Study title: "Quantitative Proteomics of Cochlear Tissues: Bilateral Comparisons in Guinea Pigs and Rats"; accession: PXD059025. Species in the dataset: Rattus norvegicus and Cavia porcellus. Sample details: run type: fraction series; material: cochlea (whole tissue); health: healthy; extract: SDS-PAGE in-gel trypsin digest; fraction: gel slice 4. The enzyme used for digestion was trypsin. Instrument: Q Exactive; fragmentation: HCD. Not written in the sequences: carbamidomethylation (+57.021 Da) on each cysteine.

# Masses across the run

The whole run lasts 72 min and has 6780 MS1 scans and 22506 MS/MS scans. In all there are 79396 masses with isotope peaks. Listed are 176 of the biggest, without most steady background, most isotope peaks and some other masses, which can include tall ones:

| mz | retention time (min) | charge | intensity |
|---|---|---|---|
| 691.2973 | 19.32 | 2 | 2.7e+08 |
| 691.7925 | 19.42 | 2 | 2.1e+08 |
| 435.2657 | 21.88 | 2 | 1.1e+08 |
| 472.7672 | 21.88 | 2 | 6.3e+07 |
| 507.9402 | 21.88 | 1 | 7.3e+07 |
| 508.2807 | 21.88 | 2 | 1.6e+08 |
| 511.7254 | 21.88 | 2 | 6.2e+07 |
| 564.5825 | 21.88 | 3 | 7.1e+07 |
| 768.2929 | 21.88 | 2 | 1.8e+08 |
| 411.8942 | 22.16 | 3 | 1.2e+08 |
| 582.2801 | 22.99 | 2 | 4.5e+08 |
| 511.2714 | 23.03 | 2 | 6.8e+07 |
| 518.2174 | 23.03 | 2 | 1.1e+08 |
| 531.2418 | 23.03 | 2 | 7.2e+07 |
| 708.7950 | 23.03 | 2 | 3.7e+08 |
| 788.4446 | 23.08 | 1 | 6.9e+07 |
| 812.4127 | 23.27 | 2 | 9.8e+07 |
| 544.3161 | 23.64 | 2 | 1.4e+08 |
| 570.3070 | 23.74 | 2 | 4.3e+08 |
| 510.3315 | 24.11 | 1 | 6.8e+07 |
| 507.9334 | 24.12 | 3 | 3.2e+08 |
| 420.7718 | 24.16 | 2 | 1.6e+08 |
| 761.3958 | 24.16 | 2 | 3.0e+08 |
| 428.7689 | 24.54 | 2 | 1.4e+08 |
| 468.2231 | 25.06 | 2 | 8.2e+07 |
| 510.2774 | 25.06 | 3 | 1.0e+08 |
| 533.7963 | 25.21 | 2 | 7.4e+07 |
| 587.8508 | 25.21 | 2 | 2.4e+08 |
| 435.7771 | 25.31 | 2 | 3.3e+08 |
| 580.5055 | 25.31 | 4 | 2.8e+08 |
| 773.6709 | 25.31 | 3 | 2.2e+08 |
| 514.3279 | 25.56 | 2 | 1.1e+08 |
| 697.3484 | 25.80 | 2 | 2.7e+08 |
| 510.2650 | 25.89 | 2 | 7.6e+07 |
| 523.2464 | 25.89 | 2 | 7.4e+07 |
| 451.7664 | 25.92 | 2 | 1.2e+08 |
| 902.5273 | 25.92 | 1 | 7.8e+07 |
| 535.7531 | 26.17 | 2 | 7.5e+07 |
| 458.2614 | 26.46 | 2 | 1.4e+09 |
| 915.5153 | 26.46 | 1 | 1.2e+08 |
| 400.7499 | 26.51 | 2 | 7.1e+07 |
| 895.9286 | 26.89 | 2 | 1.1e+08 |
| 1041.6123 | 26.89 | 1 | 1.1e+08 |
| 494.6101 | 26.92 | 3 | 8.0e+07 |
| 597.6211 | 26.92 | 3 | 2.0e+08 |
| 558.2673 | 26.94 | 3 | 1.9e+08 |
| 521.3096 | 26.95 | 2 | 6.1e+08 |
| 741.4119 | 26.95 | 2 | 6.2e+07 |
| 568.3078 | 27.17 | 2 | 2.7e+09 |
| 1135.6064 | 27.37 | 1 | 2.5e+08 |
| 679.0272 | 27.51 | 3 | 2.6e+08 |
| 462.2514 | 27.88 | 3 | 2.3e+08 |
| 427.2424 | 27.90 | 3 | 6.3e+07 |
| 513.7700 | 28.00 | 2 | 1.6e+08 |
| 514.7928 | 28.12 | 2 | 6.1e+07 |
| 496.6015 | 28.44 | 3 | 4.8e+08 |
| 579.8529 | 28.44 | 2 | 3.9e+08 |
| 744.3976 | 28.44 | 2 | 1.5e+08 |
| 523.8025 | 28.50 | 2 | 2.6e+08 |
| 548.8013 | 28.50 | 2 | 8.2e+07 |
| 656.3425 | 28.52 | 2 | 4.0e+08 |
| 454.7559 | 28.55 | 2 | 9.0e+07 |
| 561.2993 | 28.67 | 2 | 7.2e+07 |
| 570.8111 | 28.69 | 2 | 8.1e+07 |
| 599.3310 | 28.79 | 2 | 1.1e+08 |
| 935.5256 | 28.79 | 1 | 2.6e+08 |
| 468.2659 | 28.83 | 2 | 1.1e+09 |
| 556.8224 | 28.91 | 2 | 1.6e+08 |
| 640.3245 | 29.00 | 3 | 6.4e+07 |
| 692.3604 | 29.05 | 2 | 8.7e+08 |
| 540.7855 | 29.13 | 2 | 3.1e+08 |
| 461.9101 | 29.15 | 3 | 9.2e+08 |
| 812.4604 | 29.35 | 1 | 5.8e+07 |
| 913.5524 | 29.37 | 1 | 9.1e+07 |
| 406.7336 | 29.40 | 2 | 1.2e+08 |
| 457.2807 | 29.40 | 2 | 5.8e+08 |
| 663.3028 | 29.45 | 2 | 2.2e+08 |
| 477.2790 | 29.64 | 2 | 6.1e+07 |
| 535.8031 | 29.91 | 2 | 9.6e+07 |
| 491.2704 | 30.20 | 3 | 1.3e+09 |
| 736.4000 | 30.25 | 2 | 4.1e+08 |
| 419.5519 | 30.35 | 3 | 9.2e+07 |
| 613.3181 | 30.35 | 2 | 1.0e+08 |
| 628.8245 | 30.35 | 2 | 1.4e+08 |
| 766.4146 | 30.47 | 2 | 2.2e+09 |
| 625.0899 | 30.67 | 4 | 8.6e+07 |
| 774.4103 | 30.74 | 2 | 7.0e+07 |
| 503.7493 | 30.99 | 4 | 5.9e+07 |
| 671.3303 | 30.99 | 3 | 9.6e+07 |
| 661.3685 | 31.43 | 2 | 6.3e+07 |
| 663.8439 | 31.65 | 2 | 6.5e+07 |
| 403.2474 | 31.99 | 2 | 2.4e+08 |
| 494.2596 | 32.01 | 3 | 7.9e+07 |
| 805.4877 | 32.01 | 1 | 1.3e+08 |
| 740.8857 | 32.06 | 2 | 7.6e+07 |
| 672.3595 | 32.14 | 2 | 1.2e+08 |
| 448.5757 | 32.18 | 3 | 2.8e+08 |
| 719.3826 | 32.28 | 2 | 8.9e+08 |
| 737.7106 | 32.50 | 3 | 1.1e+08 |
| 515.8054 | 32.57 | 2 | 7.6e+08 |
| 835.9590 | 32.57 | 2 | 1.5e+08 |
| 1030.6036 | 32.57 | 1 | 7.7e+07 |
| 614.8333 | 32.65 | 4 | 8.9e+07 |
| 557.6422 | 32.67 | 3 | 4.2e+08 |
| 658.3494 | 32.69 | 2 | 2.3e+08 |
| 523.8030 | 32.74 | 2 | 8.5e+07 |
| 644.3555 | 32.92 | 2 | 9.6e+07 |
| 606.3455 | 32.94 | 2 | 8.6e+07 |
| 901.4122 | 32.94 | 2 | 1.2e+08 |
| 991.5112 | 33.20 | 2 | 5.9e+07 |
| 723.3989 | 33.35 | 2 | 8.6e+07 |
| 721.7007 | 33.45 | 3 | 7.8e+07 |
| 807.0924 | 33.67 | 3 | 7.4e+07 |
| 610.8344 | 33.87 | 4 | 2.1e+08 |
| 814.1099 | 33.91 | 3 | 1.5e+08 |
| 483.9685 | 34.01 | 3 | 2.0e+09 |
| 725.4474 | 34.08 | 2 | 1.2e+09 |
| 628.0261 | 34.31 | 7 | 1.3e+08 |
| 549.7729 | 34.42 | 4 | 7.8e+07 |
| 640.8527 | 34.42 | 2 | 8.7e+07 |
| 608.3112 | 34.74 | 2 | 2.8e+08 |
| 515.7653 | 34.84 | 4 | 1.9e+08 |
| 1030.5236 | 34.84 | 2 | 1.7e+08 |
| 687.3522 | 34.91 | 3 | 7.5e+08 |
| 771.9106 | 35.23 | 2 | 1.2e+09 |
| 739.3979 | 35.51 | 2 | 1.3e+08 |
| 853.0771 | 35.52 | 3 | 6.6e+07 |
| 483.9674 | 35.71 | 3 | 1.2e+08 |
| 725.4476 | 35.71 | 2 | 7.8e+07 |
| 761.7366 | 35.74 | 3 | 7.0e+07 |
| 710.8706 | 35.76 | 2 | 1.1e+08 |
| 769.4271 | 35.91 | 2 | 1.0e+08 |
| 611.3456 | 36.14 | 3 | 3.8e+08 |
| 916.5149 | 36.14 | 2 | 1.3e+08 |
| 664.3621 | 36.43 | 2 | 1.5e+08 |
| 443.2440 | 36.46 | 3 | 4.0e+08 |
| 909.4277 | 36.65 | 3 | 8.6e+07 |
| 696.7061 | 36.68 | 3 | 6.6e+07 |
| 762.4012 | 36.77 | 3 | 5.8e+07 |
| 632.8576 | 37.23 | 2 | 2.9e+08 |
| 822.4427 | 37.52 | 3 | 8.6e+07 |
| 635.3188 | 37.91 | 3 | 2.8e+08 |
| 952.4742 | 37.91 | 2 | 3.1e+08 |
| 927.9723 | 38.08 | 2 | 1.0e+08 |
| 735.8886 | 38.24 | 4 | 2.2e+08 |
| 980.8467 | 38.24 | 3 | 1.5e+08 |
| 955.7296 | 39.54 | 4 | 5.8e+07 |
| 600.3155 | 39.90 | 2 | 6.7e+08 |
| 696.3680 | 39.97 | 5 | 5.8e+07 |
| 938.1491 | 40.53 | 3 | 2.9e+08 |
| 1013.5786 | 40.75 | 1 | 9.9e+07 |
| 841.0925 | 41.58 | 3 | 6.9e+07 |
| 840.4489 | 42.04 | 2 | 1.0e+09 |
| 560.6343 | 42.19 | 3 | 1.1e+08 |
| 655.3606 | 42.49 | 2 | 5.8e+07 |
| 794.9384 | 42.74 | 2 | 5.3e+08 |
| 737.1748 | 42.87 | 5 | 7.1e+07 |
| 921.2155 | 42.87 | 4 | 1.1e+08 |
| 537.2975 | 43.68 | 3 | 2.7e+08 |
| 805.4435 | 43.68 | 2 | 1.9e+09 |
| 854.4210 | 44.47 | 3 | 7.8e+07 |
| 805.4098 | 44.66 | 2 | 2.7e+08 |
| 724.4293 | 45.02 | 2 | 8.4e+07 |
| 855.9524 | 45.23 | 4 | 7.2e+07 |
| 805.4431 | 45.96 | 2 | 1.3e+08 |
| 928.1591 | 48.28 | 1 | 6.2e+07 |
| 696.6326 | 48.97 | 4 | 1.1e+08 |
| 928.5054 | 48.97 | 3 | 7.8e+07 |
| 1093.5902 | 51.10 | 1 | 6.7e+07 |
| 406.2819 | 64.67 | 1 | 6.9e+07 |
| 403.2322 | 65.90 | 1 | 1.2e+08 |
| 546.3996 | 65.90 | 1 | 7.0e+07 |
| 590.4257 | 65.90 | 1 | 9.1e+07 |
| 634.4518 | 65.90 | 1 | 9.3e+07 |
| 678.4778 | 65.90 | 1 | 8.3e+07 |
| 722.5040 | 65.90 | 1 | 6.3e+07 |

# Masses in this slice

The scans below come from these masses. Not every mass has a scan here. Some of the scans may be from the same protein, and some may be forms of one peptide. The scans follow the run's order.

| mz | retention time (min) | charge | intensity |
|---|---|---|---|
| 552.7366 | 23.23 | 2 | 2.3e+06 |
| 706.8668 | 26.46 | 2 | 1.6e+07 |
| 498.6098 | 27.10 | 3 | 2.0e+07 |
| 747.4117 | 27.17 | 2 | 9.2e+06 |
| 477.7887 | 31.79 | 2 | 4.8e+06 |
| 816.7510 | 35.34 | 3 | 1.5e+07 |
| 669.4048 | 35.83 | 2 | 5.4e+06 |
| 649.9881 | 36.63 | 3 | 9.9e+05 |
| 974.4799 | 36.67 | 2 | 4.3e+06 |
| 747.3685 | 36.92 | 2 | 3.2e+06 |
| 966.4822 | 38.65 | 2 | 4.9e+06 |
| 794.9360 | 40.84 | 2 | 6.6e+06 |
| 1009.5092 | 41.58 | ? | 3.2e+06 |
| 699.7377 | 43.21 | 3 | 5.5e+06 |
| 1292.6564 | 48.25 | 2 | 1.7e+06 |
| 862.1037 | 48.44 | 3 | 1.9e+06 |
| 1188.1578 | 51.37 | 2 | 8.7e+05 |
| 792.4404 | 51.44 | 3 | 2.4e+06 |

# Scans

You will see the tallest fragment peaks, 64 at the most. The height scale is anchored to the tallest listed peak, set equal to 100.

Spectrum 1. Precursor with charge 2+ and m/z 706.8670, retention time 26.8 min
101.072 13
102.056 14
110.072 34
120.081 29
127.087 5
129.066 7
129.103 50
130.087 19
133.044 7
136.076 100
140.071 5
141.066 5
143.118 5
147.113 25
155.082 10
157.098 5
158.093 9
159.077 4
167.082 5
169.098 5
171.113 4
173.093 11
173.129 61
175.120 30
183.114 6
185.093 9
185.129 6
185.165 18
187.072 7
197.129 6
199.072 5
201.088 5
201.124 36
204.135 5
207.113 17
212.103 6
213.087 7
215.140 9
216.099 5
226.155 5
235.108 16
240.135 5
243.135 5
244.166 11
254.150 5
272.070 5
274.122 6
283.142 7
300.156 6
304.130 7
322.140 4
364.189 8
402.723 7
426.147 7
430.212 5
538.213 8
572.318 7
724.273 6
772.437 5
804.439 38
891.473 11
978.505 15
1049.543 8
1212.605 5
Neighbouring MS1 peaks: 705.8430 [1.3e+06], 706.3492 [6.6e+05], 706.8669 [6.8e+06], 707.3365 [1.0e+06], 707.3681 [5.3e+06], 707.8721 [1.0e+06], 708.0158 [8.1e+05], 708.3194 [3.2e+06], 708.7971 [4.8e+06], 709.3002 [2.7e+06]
Proposed sequence: TVYASSPGGAFVTR [high]
Assigned peaks:
- imm. Y, 136.076
- a2, 173.129
- y8, 804.439
- b2, 201.124
- y1, 175.120
- imm. F, 120.081
- internal YA-CO, 207.113
- internal YA, 235.108
- y10, 978.505
- internal GA-CO, 101.072
- y9, 891.473
- internal PG, 155.082
- y1-NH3, 158.093
- internal SP, 185.093
- b3, 364.189
- y11, 1049.543
- internal PGGA, 283.142
- internal GA, 129.066
- internal YAS-H2O, 304.130
- y8^2, 402.723
- internal PGG, 212.103
- b2-H2O, 183.114
- y12, 1212.605
- internal PG-CO, 127.087
- internal PGGAF, 430.212
- internal AS-H2O, 141.066
- internal SP-H2O, 167.082
- internal SP-CO, 157.098
- internal YAS, 322.140
- internal AS, 159.077

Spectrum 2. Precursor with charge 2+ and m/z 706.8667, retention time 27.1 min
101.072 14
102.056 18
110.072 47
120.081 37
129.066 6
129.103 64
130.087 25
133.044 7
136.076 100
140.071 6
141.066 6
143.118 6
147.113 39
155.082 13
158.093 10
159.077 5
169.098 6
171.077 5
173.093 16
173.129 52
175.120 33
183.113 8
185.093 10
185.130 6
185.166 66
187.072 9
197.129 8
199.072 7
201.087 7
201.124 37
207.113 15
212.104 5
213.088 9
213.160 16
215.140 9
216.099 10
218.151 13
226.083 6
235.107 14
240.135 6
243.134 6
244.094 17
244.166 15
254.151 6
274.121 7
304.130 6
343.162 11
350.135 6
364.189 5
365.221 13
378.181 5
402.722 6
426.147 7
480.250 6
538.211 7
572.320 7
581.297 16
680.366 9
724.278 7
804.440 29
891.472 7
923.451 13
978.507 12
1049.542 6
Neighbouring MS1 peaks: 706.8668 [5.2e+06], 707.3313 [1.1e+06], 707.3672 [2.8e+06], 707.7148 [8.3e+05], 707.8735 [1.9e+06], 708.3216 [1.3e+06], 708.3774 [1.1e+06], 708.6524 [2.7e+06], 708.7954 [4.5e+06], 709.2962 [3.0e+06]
Same precursor as scan 1 and at about the same time. Shared peaks include scan 1's b2, b3, y1, y8, y8^2, y9, y10 and y11.
Proposed sequence: TVYASSPGGAFVTR [high]
Assigned peaks:
- imm. Y, 136.076
- a2, 173.129
- imm. F, 120.081
- b2, 201.124
- y1, 175.120
- y8, 804.440
- y10, 978.507
- internal ASSP, 343.162
- y1-NH3, 158.093
- b2-H2O, 183.113
- y9, 891.472
- y11, 1049.542
- y8^2, 402.722
- internal PGG, 212.104
- b3, 364.189

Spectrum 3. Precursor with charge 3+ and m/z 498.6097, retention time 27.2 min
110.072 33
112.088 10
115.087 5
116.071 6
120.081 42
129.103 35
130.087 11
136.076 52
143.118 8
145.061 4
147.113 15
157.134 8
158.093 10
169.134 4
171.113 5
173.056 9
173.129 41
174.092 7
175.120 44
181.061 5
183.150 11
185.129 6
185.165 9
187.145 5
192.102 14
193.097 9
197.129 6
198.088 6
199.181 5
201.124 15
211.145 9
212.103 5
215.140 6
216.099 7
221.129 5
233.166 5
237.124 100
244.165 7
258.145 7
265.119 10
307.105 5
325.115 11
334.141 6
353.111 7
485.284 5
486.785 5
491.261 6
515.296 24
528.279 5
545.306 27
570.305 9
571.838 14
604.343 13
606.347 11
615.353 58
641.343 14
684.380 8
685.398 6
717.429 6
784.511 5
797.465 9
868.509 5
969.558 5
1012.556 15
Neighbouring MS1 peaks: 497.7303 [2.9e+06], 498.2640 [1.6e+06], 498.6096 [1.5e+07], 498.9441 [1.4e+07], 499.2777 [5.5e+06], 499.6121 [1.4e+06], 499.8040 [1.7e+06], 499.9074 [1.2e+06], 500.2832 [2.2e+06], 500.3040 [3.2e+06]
Proposed sequence: TYSLGSALRPSVSR [high]
Assigned peaks:
- a2, 237.124
- y12^2, 615.353
- imm. Y, 136.076
- y1, 175.120
- internal SL-CO, 173.129
- y5, 545.306
- y10^2, 515.296
- internal SL, 201.124
- y10-NH3, 1012.556
- y11^2, 571.838
- y12-H2O^2, 606.347
- b2, 265.119
- y1-NH3, 158.093
- imm. R-NH3, 112.088
- y7-NH3, 797.465
- internal AL-CO, 157.134
- y6-NH3, 684.380
- internal LG-CO, 143.118
- internal GSA, 216.099
- internal SLG, 258.145
- internal GSA-H2O, 198.088
- b3-H2O, 334.141
- internal AL, 185.129
- y8-NH3, 868.509
- y5-NH3, 528.279
- internal LG, 171.113
- y9^2, 486.785
- internal GS, 145.061

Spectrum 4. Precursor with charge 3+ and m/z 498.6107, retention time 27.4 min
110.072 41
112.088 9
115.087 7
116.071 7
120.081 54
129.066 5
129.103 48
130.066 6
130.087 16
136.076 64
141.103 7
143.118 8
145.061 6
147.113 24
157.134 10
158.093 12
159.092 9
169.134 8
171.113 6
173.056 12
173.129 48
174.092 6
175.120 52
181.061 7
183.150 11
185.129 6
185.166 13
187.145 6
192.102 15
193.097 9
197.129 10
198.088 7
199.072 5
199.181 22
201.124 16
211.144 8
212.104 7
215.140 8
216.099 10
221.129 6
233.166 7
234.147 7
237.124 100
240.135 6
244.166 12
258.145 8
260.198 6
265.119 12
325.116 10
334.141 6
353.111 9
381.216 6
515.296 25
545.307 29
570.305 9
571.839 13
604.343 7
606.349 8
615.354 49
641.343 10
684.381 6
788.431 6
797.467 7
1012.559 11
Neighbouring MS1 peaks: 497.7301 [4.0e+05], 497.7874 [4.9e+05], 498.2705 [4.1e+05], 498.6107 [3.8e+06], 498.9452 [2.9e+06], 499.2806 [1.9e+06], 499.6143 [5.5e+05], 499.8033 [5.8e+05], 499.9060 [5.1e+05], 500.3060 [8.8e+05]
The same precursor as scan 3 and at about the same time. Shared peaks include scan 3's b2, y1, y5, y10^2, y11^2 and y12^2.
Proposed sequence: TYSLGSALRPSVSR [high]
Assigned peaks:
- a2, 237.124
- imm. Y, 136.076
- y1, 175.120
- y12^2, 615.354
- y5, 545.307
- y10^2, 515.296
- y11^2, 571.839
- y1-NH3, 158.093
- b2, 265.119
- y10-NH3, 1012.559
- internal GSA, 216.099
- imm. R-NH3, 112.088
- internal SLG, 258.145
- y12-H2O^2, 606.349
- internal GSA-H2O, 198.088
- y7-NH3, 797.467
- y6-NH3, 684.381
- internal SLG-H2O, 240.135
- b3-H2O, 334.141

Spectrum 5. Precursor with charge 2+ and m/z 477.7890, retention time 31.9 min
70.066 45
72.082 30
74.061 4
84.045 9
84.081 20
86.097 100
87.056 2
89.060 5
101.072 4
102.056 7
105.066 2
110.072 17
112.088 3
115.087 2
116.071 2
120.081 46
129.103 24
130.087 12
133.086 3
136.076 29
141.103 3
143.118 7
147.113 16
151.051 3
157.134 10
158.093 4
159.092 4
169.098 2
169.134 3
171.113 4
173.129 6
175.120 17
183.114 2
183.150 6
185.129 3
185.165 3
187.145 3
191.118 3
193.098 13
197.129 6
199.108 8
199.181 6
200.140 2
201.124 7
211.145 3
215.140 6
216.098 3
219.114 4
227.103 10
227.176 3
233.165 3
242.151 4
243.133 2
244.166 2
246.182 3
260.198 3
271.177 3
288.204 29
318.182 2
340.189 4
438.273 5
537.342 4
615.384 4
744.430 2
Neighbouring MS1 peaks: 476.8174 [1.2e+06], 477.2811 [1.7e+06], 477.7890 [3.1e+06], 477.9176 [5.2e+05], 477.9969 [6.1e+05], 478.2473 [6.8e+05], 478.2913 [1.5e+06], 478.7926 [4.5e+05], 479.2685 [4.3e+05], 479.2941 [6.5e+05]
Proposed sequence: LPELVDIR [high]
Assigned peaks:
- imm. L/I, 86.097
- imm. P, 70.066
- imm. V, 72.082
- y2, 288.204
- y1, 175.120
- internal PE, 227.103
- imm. E-H2O, 84.045
- internal PE-CO, 199.108
- imm. E, 102.056
- a2, 183.150
- internal EL-CO, 215.140
- b3, 340.189
- y1-NH3, 158.093
- y5, 615.384
- b2, 211.145
- y2-NH3, 271.177
- imm. R-NH3, 112.088
- y6, 744.430
- internal EL, 243.133

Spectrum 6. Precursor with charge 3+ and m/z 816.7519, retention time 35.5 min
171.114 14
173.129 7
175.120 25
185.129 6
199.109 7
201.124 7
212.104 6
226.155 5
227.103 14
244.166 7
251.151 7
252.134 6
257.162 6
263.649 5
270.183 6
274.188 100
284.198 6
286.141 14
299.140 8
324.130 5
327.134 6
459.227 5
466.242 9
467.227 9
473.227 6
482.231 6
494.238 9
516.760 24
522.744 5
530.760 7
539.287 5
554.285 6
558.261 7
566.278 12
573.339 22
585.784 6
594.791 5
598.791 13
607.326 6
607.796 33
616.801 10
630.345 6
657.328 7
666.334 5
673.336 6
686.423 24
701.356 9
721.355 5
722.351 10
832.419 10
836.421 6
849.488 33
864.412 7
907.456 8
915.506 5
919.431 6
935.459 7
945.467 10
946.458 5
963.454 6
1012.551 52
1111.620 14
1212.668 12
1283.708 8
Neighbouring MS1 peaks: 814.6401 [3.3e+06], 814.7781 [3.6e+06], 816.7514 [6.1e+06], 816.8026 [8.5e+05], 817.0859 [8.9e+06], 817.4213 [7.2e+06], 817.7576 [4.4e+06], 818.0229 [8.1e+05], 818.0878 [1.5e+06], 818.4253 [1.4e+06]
Proposed sequence: SPTHASPQHTQAEKESALKGTSR [very low]
Assigned peaks:
- y1, 175.120
- b3, 286.141
- b5, 494.238
- a5, 466.242
- b4^2, 212.104
- b10^2, 522.744

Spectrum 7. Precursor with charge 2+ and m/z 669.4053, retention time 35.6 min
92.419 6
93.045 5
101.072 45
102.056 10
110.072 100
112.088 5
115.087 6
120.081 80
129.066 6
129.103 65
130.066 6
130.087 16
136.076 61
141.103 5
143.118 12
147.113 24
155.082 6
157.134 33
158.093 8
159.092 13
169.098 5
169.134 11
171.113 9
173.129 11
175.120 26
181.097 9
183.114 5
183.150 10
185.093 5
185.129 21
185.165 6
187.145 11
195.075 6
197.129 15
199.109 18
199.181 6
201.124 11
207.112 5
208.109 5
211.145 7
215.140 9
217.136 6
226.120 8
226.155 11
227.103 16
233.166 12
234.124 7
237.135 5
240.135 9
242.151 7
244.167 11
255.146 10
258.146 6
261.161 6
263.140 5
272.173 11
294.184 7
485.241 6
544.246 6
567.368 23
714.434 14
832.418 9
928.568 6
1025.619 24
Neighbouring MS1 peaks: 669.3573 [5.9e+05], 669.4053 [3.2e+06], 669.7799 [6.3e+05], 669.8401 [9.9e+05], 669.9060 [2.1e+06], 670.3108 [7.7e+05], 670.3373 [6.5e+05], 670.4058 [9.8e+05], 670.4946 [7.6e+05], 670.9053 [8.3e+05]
Proposed sequence: ALQPTIFPVVPR [very high]
Assigned peaks:
- imm. F, 120.081
- imm. Q, 101.072
- a2, 157.134
- y1, 175.120
- y9, 1025.619
- y5, 567.368
- b2, 185.129
- y6, 714.434
- y2, 272.173
- y2-NH3, 255.146
- y1-NH3, 158.093
- y8, 928.568
- imm. R-NH3, 112.088

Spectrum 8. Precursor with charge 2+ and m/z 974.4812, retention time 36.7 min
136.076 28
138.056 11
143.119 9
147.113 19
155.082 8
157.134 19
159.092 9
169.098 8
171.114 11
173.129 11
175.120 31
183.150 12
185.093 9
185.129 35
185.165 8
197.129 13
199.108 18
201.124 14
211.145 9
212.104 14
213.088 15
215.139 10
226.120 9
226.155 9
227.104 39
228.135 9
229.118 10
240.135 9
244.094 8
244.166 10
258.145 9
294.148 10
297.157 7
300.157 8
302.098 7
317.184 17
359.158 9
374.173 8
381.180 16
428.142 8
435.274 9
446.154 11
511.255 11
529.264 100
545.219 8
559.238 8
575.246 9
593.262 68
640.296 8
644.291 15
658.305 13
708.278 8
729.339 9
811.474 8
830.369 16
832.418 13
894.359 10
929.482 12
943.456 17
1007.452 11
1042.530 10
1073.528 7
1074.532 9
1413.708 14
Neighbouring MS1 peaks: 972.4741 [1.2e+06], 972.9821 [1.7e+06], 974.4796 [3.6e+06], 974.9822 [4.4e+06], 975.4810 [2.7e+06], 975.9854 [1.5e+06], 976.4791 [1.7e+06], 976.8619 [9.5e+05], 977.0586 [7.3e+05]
Proposed sequence: IAVGSDADLVIWDPDSM(+15.99)K [very high]
Assigned peaks:
- y5-CH4SO, 529.264
- y5, 593.262
- b2, 185.129
- y1, 147.113
- a2, 157.134
- y8-CH4SO, 943.456
- y3-CH4SO, 317.184
- y7-CH4SO, 830.369
- y3, 381.180
- y6-CH4SO, 644.291
- y8, 1007.452
- y7, 894.359
- y2, 294.148
- y5-H2O, 575.246
- internal VGSD, 359.158
- b8, 729.339
- internal AVG, 228.135
- imm. W, 159.092
- internal ADL, 300.157
- y6, 708.278
- internal DAD, 302.098

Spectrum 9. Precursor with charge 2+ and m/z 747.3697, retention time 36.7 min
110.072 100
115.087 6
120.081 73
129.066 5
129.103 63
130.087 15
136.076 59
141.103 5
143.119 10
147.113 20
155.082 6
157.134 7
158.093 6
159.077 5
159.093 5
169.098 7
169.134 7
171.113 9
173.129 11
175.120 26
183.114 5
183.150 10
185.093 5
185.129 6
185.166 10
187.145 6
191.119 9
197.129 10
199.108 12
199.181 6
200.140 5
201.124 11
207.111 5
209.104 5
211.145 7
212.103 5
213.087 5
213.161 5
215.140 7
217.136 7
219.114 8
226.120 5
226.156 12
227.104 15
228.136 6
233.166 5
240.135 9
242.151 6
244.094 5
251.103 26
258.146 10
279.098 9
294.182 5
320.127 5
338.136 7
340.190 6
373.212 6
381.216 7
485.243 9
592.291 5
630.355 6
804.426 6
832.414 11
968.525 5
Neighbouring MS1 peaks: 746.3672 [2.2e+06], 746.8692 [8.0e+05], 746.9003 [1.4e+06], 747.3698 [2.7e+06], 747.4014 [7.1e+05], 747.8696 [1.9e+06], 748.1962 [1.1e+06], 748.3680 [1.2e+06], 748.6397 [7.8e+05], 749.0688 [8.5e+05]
Proposed sequence: (+42.01)-M(+15.99)QAHELLQYFR [low]
Assigned peaks:
- imm. H, 110.072
- imm. F, 120.081
- imm. Y, 136.076
- y1, 175.120
- y3, 485.243
- y1-NH3, 158.093
- y7, 968.525

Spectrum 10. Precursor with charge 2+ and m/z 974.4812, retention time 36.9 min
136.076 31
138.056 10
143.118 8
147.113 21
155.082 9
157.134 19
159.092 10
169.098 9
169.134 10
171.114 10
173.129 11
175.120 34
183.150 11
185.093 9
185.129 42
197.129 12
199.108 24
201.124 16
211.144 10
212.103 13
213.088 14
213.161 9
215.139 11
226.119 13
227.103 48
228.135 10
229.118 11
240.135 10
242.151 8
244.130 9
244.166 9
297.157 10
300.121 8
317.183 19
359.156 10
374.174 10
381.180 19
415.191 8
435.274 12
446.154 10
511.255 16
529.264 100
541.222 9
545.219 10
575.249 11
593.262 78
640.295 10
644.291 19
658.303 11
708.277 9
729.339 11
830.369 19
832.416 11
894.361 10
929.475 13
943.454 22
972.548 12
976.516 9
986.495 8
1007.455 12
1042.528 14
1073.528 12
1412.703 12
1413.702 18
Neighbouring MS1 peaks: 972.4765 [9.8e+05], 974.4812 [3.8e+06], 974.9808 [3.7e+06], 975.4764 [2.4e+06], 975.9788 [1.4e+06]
Same precursor as scan 8 and at about the same time. Shared peaks include scan 8's b2, b8, y1, y3, y5, y6, y7 and y8.
Proposed sequence: IAVGSDADLVIWDPDSM(+15.99)K [high]
Assigned peaks:
- y5-CH4SO, 529.264
- y5, 593.262
- b2, 185.129
- y8-CH4SO, 943.454
- y1, 147.113
- a2, 157.134
- y7-CH4SO, 830.369
- y3, 381.180
- y6-CH4SO, 644.291
- y3-CH4SO, 317.183
- y9-CH4SO, 1042.528
- internal VGS-H2O, 226.119
- y8, 1007.455
- y5-H2O, 575.249
- b8, 729.339
- imm. W, 159.092
- y7, 894.361
- internal AVG, 228.135
- internal VGSD, 359.156
- y6, 708.277
- internal VGS, 244.130
- internal PDS, 300.121

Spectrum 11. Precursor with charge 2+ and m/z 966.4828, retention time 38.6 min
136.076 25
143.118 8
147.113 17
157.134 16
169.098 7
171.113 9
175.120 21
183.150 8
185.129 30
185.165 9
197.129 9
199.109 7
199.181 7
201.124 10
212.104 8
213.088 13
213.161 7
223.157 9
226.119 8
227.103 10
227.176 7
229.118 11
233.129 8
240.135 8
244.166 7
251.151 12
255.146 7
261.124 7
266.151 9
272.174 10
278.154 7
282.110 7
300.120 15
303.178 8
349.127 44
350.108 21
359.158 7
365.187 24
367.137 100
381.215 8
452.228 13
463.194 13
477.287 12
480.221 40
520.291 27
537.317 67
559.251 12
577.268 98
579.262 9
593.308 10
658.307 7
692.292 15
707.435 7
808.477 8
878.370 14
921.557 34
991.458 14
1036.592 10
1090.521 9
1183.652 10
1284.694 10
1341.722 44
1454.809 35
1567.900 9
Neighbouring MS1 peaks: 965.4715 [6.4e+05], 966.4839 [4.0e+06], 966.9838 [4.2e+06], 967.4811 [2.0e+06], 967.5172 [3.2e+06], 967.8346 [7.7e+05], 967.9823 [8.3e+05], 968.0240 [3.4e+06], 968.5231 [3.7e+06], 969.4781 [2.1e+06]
Relative to scan 8, this peptide measures about 16.00 Da lighter. Shared peaks include scan 8's b2 and y1. Shifted by that mass: that scan's y2 to 278.154, y3 to 365.187, y5 to 577.268, y6 to 692.292, y7 to 878.370.
Proposed sequence: IAVGSDADLVIWDPDSMK [very high]
Assigned peaks:
- y5, 577.268
- b2, 185.129
- y3, 365.187
- y1, 147.113
- a2, 157.134
- internal PDS, 300.120
- y6, 692.292
- y8, 991.458
- y7, 878.370
- y5-H2O, 559.251
- y10-H2O^2, 593.308
- y9, 1090.521
- internal PDS-H2O, 282.110
- y2-NH3, 261.124
- y2, 278.154
- internal VGSD, 359.158

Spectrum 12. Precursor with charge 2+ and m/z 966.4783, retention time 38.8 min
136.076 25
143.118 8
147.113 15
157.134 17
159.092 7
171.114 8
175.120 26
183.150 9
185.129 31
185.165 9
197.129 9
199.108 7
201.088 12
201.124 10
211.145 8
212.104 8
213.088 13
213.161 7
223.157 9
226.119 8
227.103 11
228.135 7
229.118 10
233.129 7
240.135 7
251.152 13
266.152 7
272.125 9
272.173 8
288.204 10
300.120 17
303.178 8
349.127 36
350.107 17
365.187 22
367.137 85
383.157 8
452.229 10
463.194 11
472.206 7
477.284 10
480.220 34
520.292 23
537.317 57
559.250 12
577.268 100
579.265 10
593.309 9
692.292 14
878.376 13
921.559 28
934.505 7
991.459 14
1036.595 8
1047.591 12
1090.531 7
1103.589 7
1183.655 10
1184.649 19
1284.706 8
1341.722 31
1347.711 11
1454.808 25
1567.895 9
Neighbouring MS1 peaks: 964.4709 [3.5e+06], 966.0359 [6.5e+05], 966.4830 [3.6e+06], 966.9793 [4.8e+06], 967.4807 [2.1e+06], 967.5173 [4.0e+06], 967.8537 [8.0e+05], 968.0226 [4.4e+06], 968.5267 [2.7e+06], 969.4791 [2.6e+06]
Same precursor as scan 11 and at about the same time. The peaks in common include that scan's b2, y1, y3, y5, y6, y7, y8 and y9.
Proposed sequence: IAVGSDADLVIWDPDSMK [very high]
Assigned peaks:
- y5, 577.268
- b2, 185.129
- y3, 365.187
- a2, 157.134
- internal PDS, 300.120
- y1, 147.113
- y6, 692.292
- y8, 991.459
- y7, 878.376
- y10-H2O^2, 593.309
- imm. W, 159.092
- internal AVG, 228.135
- y9, 1090.531

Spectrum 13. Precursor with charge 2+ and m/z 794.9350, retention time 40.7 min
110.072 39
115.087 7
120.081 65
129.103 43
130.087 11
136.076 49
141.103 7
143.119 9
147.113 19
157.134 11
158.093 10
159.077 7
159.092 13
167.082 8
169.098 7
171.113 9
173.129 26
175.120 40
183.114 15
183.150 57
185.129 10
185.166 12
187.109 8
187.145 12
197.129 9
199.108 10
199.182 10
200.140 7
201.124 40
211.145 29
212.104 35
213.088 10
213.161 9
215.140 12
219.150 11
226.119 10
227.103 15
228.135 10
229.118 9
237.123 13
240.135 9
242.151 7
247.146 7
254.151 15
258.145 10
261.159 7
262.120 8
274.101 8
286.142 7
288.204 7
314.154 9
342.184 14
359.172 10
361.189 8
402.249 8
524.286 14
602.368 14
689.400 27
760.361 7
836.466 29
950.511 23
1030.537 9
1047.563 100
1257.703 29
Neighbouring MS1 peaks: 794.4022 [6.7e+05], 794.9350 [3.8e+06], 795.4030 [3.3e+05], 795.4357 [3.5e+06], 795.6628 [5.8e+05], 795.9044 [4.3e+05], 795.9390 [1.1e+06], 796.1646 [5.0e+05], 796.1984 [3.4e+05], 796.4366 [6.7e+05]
Proposed sequence: ISMPLPNFSSLNLR [very high]
Assigned peaks:
- y9, 1047.563
- imm. F, 120.081
- internal PL-CO, 183.150
- y1, 175.120
- b2, 201.124
- internal PN, 212.104
- internal PL, 211.145
- y7, 836.466
- y11, 1257.703
- y6, 689.400
- a2, 173.129
- y8, 950.511
- b2-H2O, 183.114
- y5, 602.368
- y9^2, 524.286
- internal MPL, 342.184
- internal PNF, 359.172
- y1-NH3, 158.093
- internal LN, 228.135
- y9-NH3, 1030.537
- b3-H2O, 314.154
- y3, 402.249
- internal NF, 262.120
- internal LN-CO, 200.140
- y2, 288.204

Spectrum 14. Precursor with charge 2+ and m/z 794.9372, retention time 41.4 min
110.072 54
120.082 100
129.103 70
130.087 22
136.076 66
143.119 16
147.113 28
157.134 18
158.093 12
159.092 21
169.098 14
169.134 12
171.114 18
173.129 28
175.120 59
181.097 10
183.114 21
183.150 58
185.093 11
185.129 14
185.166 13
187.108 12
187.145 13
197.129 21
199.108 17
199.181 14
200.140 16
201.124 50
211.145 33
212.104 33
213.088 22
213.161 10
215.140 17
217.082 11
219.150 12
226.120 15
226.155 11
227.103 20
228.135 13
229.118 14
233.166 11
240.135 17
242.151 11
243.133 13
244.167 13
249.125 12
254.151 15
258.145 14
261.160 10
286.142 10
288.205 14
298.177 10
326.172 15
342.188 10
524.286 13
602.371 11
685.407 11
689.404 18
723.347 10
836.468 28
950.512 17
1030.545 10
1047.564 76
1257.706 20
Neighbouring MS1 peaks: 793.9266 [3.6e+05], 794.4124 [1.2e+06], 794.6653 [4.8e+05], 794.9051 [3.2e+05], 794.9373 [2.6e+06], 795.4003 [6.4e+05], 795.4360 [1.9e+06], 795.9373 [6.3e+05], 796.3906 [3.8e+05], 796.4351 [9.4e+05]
The same precursor as scan 13. Shared peaks include scan 13's y2, y5, y6, y7, y8, y9, y9^2 and y11.
Proposed sequence: ISMPLPNFSSLNLR [very high]
Assigned peaks:
- imm. F, 120.082
- y9, 1047.564
- y1, 175.120
- b2, 201.124
- a2, 173.129
- y7, 836.468
- b2-H2O, 183.114
- y11, 1257.706
- y6, 689.404
- y8, 950.512
- y2, 288.205
- y9^2, 524.286
- y1-NH3, 158.093
- y5, 602.371
- internal MPL, 342.188
- y9-NH3, 1030.545

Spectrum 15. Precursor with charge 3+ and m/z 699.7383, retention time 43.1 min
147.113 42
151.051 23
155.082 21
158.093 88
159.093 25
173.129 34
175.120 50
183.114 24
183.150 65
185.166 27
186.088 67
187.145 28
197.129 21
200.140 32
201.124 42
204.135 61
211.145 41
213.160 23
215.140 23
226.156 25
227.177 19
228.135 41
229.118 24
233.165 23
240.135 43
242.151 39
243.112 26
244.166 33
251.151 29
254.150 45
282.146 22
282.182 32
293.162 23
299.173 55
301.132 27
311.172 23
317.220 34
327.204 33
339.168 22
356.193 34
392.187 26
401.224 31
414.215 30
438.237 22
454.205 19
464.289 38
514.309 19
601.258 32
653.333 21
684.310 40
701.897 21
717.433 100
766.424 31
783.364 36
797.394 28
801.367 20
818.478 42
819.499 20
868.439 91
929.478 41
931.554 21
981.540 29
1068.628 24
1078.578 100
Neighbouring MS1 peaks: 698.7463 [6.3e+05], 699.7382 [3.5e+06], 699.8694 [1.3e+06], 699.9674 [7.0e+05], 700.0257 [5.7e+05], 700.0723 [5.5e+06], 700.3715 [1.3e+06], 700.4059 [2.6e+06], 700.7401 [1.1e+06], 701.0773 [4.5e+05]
Proposed sequence: NALQNIVLYHLTPGVFIGK [very high]
Assigned peaks:
- y7, 717.433
- a2, 158.093
- b2, 186.088
- y2, 204.135
- b3, 299.173
- internal PGV, 254.150
- y1, 147.113
- y8, 818.478
- y4, 464.289
- internal LQN, 356.193
- y3, 317.220
- internal NIV, 327.204
- y5^2, 282.182
- internal LYH, 414.215
- y10, 1068.628
- b3-NH3, 282.146

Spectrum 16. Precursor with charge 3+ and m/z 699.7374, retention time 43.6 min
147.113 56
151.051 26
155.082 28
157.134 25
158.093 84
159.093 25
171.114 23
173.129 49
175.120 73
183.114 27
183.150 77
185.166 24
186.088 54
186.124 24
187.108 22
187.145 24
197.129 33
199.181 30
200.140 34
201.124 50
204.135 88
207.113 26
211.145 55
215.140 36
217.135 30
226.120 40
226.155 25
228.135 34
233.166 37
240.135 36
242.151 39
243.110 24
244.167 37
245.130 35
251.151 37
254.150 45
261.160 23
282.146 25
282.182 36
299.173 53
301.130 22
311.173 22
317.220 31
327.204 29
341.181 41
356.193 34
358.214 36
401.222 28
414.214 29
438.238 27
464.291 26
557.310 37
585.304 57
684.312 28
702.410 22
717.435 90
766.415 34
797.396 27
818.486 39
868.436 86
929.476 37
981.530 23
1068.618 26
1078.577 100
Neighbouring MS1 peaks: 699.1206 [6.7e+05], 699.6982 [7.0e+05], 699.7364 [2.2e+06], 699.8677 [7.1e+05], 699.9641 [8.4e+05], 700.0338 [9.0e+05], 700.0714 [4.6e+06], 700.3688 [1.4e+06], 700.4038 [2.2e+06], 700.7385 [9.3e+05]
The same precursor as scan 15. Shared peaks include that scan's y1, y2, y3, y4, y5^2, y7, y8 and y10.
Proposed sequence: NALQNIVLYHLTPGVFIGK [very high]
Assigned peaks:
- y7, 717.435
- y2, 204.135
- a2, 158.093
- y1, 147.113
- b2, 186.088
- b3, 299.173
- internal PGV, 254.150
- y8, 818.486
- y5^2, 282.182
- internal LQN, 356.193
- y3, 317.220
- internal LYH, 414.214
- internal NIV, 327.204
- internal PGVF, 401.222
- y4, 464.291
- y10, 1068.618
- b3-NH3, 282.146
- y2-H2O, 186.124
- y2-NH3, 187.108

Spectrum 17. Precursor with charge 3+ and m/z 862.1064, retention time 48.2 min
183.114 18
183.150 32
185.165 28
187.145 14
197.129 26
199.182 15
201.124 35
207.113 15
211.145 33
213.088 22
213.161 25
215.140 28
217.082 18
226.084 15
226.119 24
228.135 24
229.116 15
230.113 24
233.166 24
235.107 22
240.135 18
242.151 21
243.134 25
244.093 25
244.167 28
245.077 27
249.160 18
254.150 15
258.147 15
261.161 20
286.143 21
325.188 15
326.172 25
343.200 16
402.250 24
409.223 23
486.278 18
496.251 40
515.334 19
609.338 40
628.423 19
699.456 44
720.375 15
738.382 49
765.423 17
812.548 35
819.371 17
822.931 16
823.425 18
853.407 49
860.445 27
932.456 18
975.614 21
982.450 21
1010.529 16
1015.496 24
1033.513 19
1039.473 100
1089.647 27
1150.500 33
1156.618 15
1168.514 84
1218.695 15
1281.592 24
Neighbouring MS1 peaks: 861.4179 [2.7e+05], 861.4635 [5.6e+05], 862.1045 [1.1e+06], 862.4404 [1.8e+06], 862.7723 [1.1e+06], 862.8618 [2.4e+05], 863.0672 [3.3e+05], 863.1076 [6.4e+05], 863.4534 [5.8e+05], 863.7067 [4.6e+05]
Proposed sequence: VLTQIGTSIQDFIEGEDELSSFR [very high]
Assigned peaks:
- y9, 1039.473
- y10, 1168.514
- y6, 738.382
- y7, 853.407
- y4, 496.251
- y5, 609.338
- y10-H2O, 1150.500
- a2, 185.165
- b2, 213.161
- y11, 1281.592
- y3, 409.223
- y8, 982.450
- internal LTQ, 343.200
- y6-H2O, 720.375
- b11, 1156.618
- internal LTQ-H2O, 325.188

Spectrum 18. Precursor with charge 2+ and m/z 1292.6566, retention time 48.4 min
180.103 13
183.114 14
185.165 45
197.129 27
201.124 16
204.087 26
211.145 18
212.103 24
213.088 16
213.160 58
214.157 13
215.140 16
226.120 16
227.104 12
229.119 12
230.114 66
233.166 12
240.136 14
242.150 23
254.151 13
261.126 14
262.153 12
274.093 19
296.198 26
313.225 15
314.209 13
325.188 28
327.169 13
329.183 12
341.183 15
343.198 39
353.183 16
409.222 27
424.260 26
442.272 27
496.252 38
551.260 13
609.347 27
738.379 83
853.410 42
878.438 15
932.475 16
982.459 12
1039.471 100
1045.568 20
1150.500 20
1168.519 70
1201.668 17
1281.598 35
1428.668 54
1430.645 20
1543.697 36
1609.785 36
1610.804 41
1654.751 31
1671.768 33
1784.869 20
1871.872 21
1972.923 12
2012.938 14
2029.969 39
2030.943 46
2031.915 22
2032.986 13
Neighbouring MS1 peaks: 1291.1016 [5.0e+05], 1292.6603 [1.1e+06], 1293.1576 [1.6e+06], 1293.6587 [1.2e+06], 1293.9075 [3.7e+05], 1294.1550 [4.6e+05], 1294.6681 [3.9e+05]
Same neutral mass as scan 17, at another charge and at about the same time. Recurring here: scan 17's y4, y5, y6, y7, y8, y9, y10 and y11.
Proposed sequence: VLTQIGTSIQDFIEGEDELSSFR [very high]
Assigned peaks:
- y9, 1039.471
- y6, 738.379
- y10, 1168.519
- internal TQ, 230.114
- b2, 213.160
- y12, 1428.668
- a2, 185.165
- y7, 853.410
- y18, 2029.969
- internal LTQ, 343.198
- y4, 496.252
- y13, 1543.697
- y11, 1281.598
- y14, 1671.768
- y14-NH3, 1654.751
- internal LTQ-H2O, 325.188
- b4, 442.272
- y3, 409.222
- internal LT-H2O, 197.129
- y5, 609.347
- b3-H2O, 296.198
- b4-H2O, 424.260
- internal TQ-H2O, 212.103
- internal QI, 242.150
- y16, 1871.872
- y10-H2O, 1150.500
- y15, 1784.869
- internal SI, 201.124
- internal LT, 215.140
- internal SI-H2O, 183.114
- y18-NH3, 2012.938
- internal QI-CO, 214.157
- b3, 314.209
- y17, 1972.923
- y8, 982.459
- internal SIQ, 329.183

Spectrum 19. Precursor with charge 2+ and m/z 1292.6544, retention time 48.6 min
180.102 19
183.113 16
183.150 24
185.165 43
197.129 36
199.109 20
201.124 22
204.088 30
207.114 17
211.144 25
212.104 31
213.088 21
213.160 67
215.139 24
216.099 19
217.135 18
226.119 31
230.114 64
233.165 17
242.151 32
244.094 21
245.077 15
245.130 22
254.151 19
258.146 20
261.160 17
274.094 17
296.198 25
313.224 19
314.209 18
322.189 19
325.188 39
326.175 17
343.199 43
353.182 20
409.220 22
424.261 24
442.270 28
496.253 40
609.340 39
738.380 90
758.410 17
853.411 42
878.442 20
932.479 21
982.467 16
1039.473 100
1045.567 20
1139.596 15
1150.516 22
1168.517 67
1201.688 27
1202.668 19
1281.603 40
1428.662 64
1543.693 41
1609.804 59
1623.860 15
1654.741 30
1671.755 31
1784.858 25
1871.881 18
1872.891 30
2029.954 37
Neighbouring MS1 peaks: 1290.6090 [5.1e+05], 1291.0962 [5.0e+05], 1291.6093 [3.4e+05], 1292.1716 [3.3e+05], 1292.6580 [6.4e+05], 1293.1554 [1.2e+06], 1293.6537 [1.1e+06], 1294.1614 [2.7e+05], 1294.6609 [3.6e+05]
Same neutral mass as scan 17, at another charge and at about the same time. The peaks in common include that scan's y4, y5, y6, y7, y8, y9, y10 and y11.
Proposed sequence: VLTQIGTSIQDFIEGEDELSSFR [very high]
Assigned peaks:
- y9, 1039.473
- y6, 738.380
- b2, 213.160
- y10, 1168.517
- internal TQ, 230.114
- y12, 1428.662
- internal LTQ, 343.199
- a2, 185.165
- y7, 853.411
- y13, 1543.693
- y11, 1281.603
- y4, 496.253
- internal LTQ-H2O, 325.188
- y5, 609.340
- y18, 2029.954
- internal LT-H2O, 197.129
- internal QI, 242.151
- y14, 1671.755
- internal TQ-H2O, 212.104
- y16 iso1, 1872.891
- y14-NH3, 1654.741
- b4, 442.270
- b3-H2O, 296.198
- y15, 1784.858
- internal LT, 215.139
- b4-H2O, 424.261
- internal SI, 201.124
- y3, 409.220
- y10-H2O, 1150.516
- internal QD, 244.094
- y2, 322.189
- internal QD-CO, 216.099
- y16, 1871.881
- b3, 314.209
- internal FI, 261.160
- internal FI-CO, 233.165
- y8, 982.467
- internal SI-H2O, 183.113
- internal ED, 245.077
- b11-NH3, 1139.596

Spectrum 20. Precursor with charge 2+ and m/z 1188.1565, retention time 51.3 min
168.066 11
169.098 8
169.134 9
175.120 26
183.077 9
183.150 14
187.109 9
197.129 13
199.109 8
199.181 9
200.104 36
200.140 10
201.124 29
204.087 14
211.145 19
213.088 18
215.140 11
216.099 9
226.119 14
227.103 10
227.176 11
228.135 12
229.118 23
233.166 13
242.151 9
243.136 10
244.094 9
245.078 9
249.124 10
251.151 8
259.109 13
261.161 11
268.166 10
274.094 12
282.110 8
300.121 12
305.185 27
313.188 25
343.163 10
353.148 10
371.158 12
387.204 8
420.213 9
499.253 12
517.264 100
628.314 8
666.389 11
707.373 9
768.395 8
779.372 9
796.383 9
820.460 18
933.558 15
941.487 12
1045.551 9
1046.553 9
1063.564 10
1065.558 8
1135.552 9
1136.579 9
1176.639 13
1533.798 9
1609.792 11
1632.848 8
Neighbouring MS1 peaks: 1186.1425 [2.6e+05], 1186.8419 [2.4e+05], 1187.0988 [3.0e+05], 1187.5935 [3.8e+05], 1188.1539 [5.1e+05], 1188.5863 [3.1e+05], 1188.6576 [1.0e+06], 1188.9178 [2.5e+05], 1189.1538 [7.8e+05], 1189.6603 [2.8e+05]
Proposed sequence: DIVTNNGVIHLIDEVLIPDSAK [high]
Assigned peaks:
- y5, 517.264
- a2, 201.124
- y3, 305.185
- b2, 229.118
- b11, 1176.639
- internal PDSA, 371.158
- internal PDS, 300.121
- y5-H2O, 499.253
- b10, 1063.564
- y2-H2O, 200.140
- b10-H2O iso1, 1046.553
- b14, 1533.798
- b8-NH3, 796.383
- b10-H2O, 1045.551
- y4, 420.213
- y20-NH3^2, 1065.558
- internal PDS-H2O, 282.110
- b15, 1632.848

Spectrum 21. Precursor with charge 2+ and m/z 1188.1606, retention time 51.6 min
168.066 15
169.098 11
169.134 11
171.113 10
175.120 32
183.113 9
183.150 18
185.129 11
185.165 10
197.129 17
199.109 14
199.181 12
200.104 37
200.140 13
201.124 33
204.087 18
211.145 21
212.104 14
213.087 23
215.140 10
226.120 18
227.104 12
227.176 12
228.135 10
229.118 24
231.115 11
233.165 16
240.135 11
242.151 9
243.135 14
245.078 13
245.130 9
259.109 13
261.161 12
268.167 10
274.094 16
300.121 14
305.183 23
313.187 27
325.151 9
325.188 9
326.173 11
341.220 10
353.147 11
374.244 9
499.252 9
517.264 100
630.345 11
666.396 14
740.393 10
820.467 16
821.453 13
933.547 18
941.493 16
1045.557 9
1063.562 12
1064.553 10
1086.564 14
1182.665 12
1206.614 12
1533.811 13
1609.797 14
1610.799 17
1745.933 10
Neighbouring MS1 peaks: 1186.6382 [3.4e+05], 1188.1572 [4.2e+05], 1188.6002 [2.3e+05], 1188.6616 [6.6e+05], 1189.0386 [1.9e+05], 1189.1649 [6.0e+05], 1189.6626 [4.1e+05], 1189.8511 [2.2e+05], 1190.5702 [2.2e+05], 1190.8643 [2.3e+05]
The same precursor as scan 20 and at about the same time. The peaks in common include that scan's b2, b10, b14, y3 and y5.
Proposed sequence: DIVTNNGVIHLIDEVLIPDSAK [high]
Assigned peaks:
- y5, 517.264
- a2, 201.124
- b2, 229.118
- y3, 305.183
- internal PDS, 300.121
- y10, 1086.564
- b14, 1533.811
- y2-H2O, 200.140
- b10, 1063.562
- y6, 630.345
- internal IPD, 326.173
- b16, 1745.933
- b10-H2O, 1045.557
- y5-H2O, 499.252

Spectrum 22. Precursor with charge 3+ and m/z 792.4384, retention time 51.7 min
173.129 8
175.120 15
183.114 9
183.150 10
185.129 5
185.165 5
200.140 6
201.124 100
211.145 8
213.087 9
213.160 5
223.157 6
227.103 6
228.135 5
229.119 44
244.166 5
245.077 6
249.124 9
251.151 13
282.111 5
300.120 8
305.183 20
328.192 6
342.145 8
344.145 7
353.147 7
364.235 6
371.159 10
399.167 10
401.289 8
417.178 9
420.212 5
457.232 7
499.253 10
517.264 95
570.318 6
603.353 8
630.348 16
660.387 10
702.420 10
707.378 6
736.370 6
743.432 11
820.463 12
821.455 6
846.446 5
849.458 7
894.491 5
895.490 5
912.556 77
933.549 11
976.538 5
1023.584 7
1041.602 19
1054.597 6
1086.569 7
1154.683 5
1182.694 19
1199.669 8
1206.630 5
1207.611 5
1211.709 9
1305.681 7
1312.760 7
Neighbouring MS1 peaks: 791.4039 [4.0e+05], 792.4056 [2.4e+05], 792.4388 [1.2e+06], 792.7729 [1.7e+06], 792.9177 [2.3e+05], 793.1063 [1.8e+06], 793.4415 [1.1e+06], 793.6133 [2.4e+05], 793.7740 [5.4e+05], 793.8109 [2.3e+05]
The same neutral mass as scan 20, in a different charge state and at about the same time. Recurring here: that scan's b2, y3, y4 and y5.
Proposed sequence: DIVTNNGVIHLIDEVLIPDSAK [high]
Assigned peaks:
- a2, 201.124
- y5, 517.264
- b2, 229.119
- y3, 305.183
- y6, 630.348
- internal IH, 251.151
- y7, 743.432
- internal PDSA, 371.159
- internal IP-CO, 183.150
- y5-H2O, 499.253
- internal PD, 213.087
- internal PDS, 300.120
- internal IP, 211.145
- y11, 1199.669
- y10, 1086.569
- internal DEV, 344.145
- internal IDEV, 457.232
- y2-H2O, 200.140
- internal IHL, 364.235
- internal IH-CO, 223.157
- b3, 328.192
- internal DE, 245.077
- internal IV, 213.160
- internal PDS-H2O, 282.111
- y4, 420.212
- internal IV-CO, 185.165

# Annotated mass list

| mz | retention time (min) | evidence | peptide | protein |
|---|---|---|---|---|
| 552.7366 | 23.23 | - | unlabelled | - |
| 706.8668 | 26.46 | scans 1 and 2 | TVYASSPGGAFVTR | Vim |
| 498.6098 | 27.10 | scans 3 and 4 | TYSLGSALRPSVSR | Vim |
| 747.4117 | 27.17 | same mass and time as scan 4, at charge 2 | TYSLGSALRPSVSR | Vim |
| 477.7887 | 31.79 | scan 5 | LPELVDIR | ACSL1 |
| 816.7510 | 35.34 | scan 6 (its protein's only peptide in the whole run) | SPTHASPQHTQAEKESALKGTSR (only a guess) | BLTP3B, if the peptide is right (rests on one peptide) |
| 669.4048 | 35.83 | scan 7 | ALQPTIFPVVPR | ACSL1 |
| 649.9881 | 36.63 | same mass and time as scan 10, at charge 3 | IAVGSDADLVIWDPDSM(+15.99)K | DPYSL2 |
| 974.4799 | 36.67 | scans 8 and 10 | IAVGSDADLVIWDPDSM(+15.99)K | DPYSL2 |
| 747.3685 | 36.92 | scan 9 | (+42.01)-M(+15.99)QAHELLQYFR (only a guess) | ACSL1, if the peptide is right |
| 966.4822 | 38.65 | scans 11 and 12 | IAVGSDADLVIWDPDSMK | DPYSL2 |
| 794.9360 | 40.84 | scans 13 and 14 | ISMPLPNFSSLNLR | Vim |
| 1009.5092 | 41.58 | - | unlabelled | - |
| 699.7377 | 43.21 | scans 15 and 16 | NALQNIVLYHLTPGVFIGK | POSTN |
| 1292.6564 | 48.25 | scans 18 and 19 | VLTQIGTSIQDFIEGEDELSSFR | POSTN |
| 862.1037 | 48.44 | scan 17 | VLTQIGTSIQDFIEGEDELSSFR | POSTN |
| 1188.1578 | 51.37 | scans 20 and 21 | DIVTNNGVIHLIDEVLIPDSAK | POSTN |
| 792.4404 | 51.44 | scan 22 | DIVTNNGVIHLIDEVLIPDSAK | POSTN |

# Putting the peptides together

- Scans 1, 2, 3, 4, 13 and 14: 3 peptides of Vimentin (Vim, B5A9S3). These scans cover residues 35-62 and 409-422 of its 464 residues.
- Scans 5 and 7: 2 peptides of Long-chain-fatty-acid--CoA ligase 1 (ACSL1, Q9JID6). These scans cover residues 12-19 and 357-368 of its 698 residues. Scan 9 may belong here too.
- Scans 15, 16, 17, 18, 19, 20, 21 and 22: 3 peptides of Periostin (POSTN, H0UVP7). These scans cover residues 229-251, 314-335 and 507-525 of its 759 residues.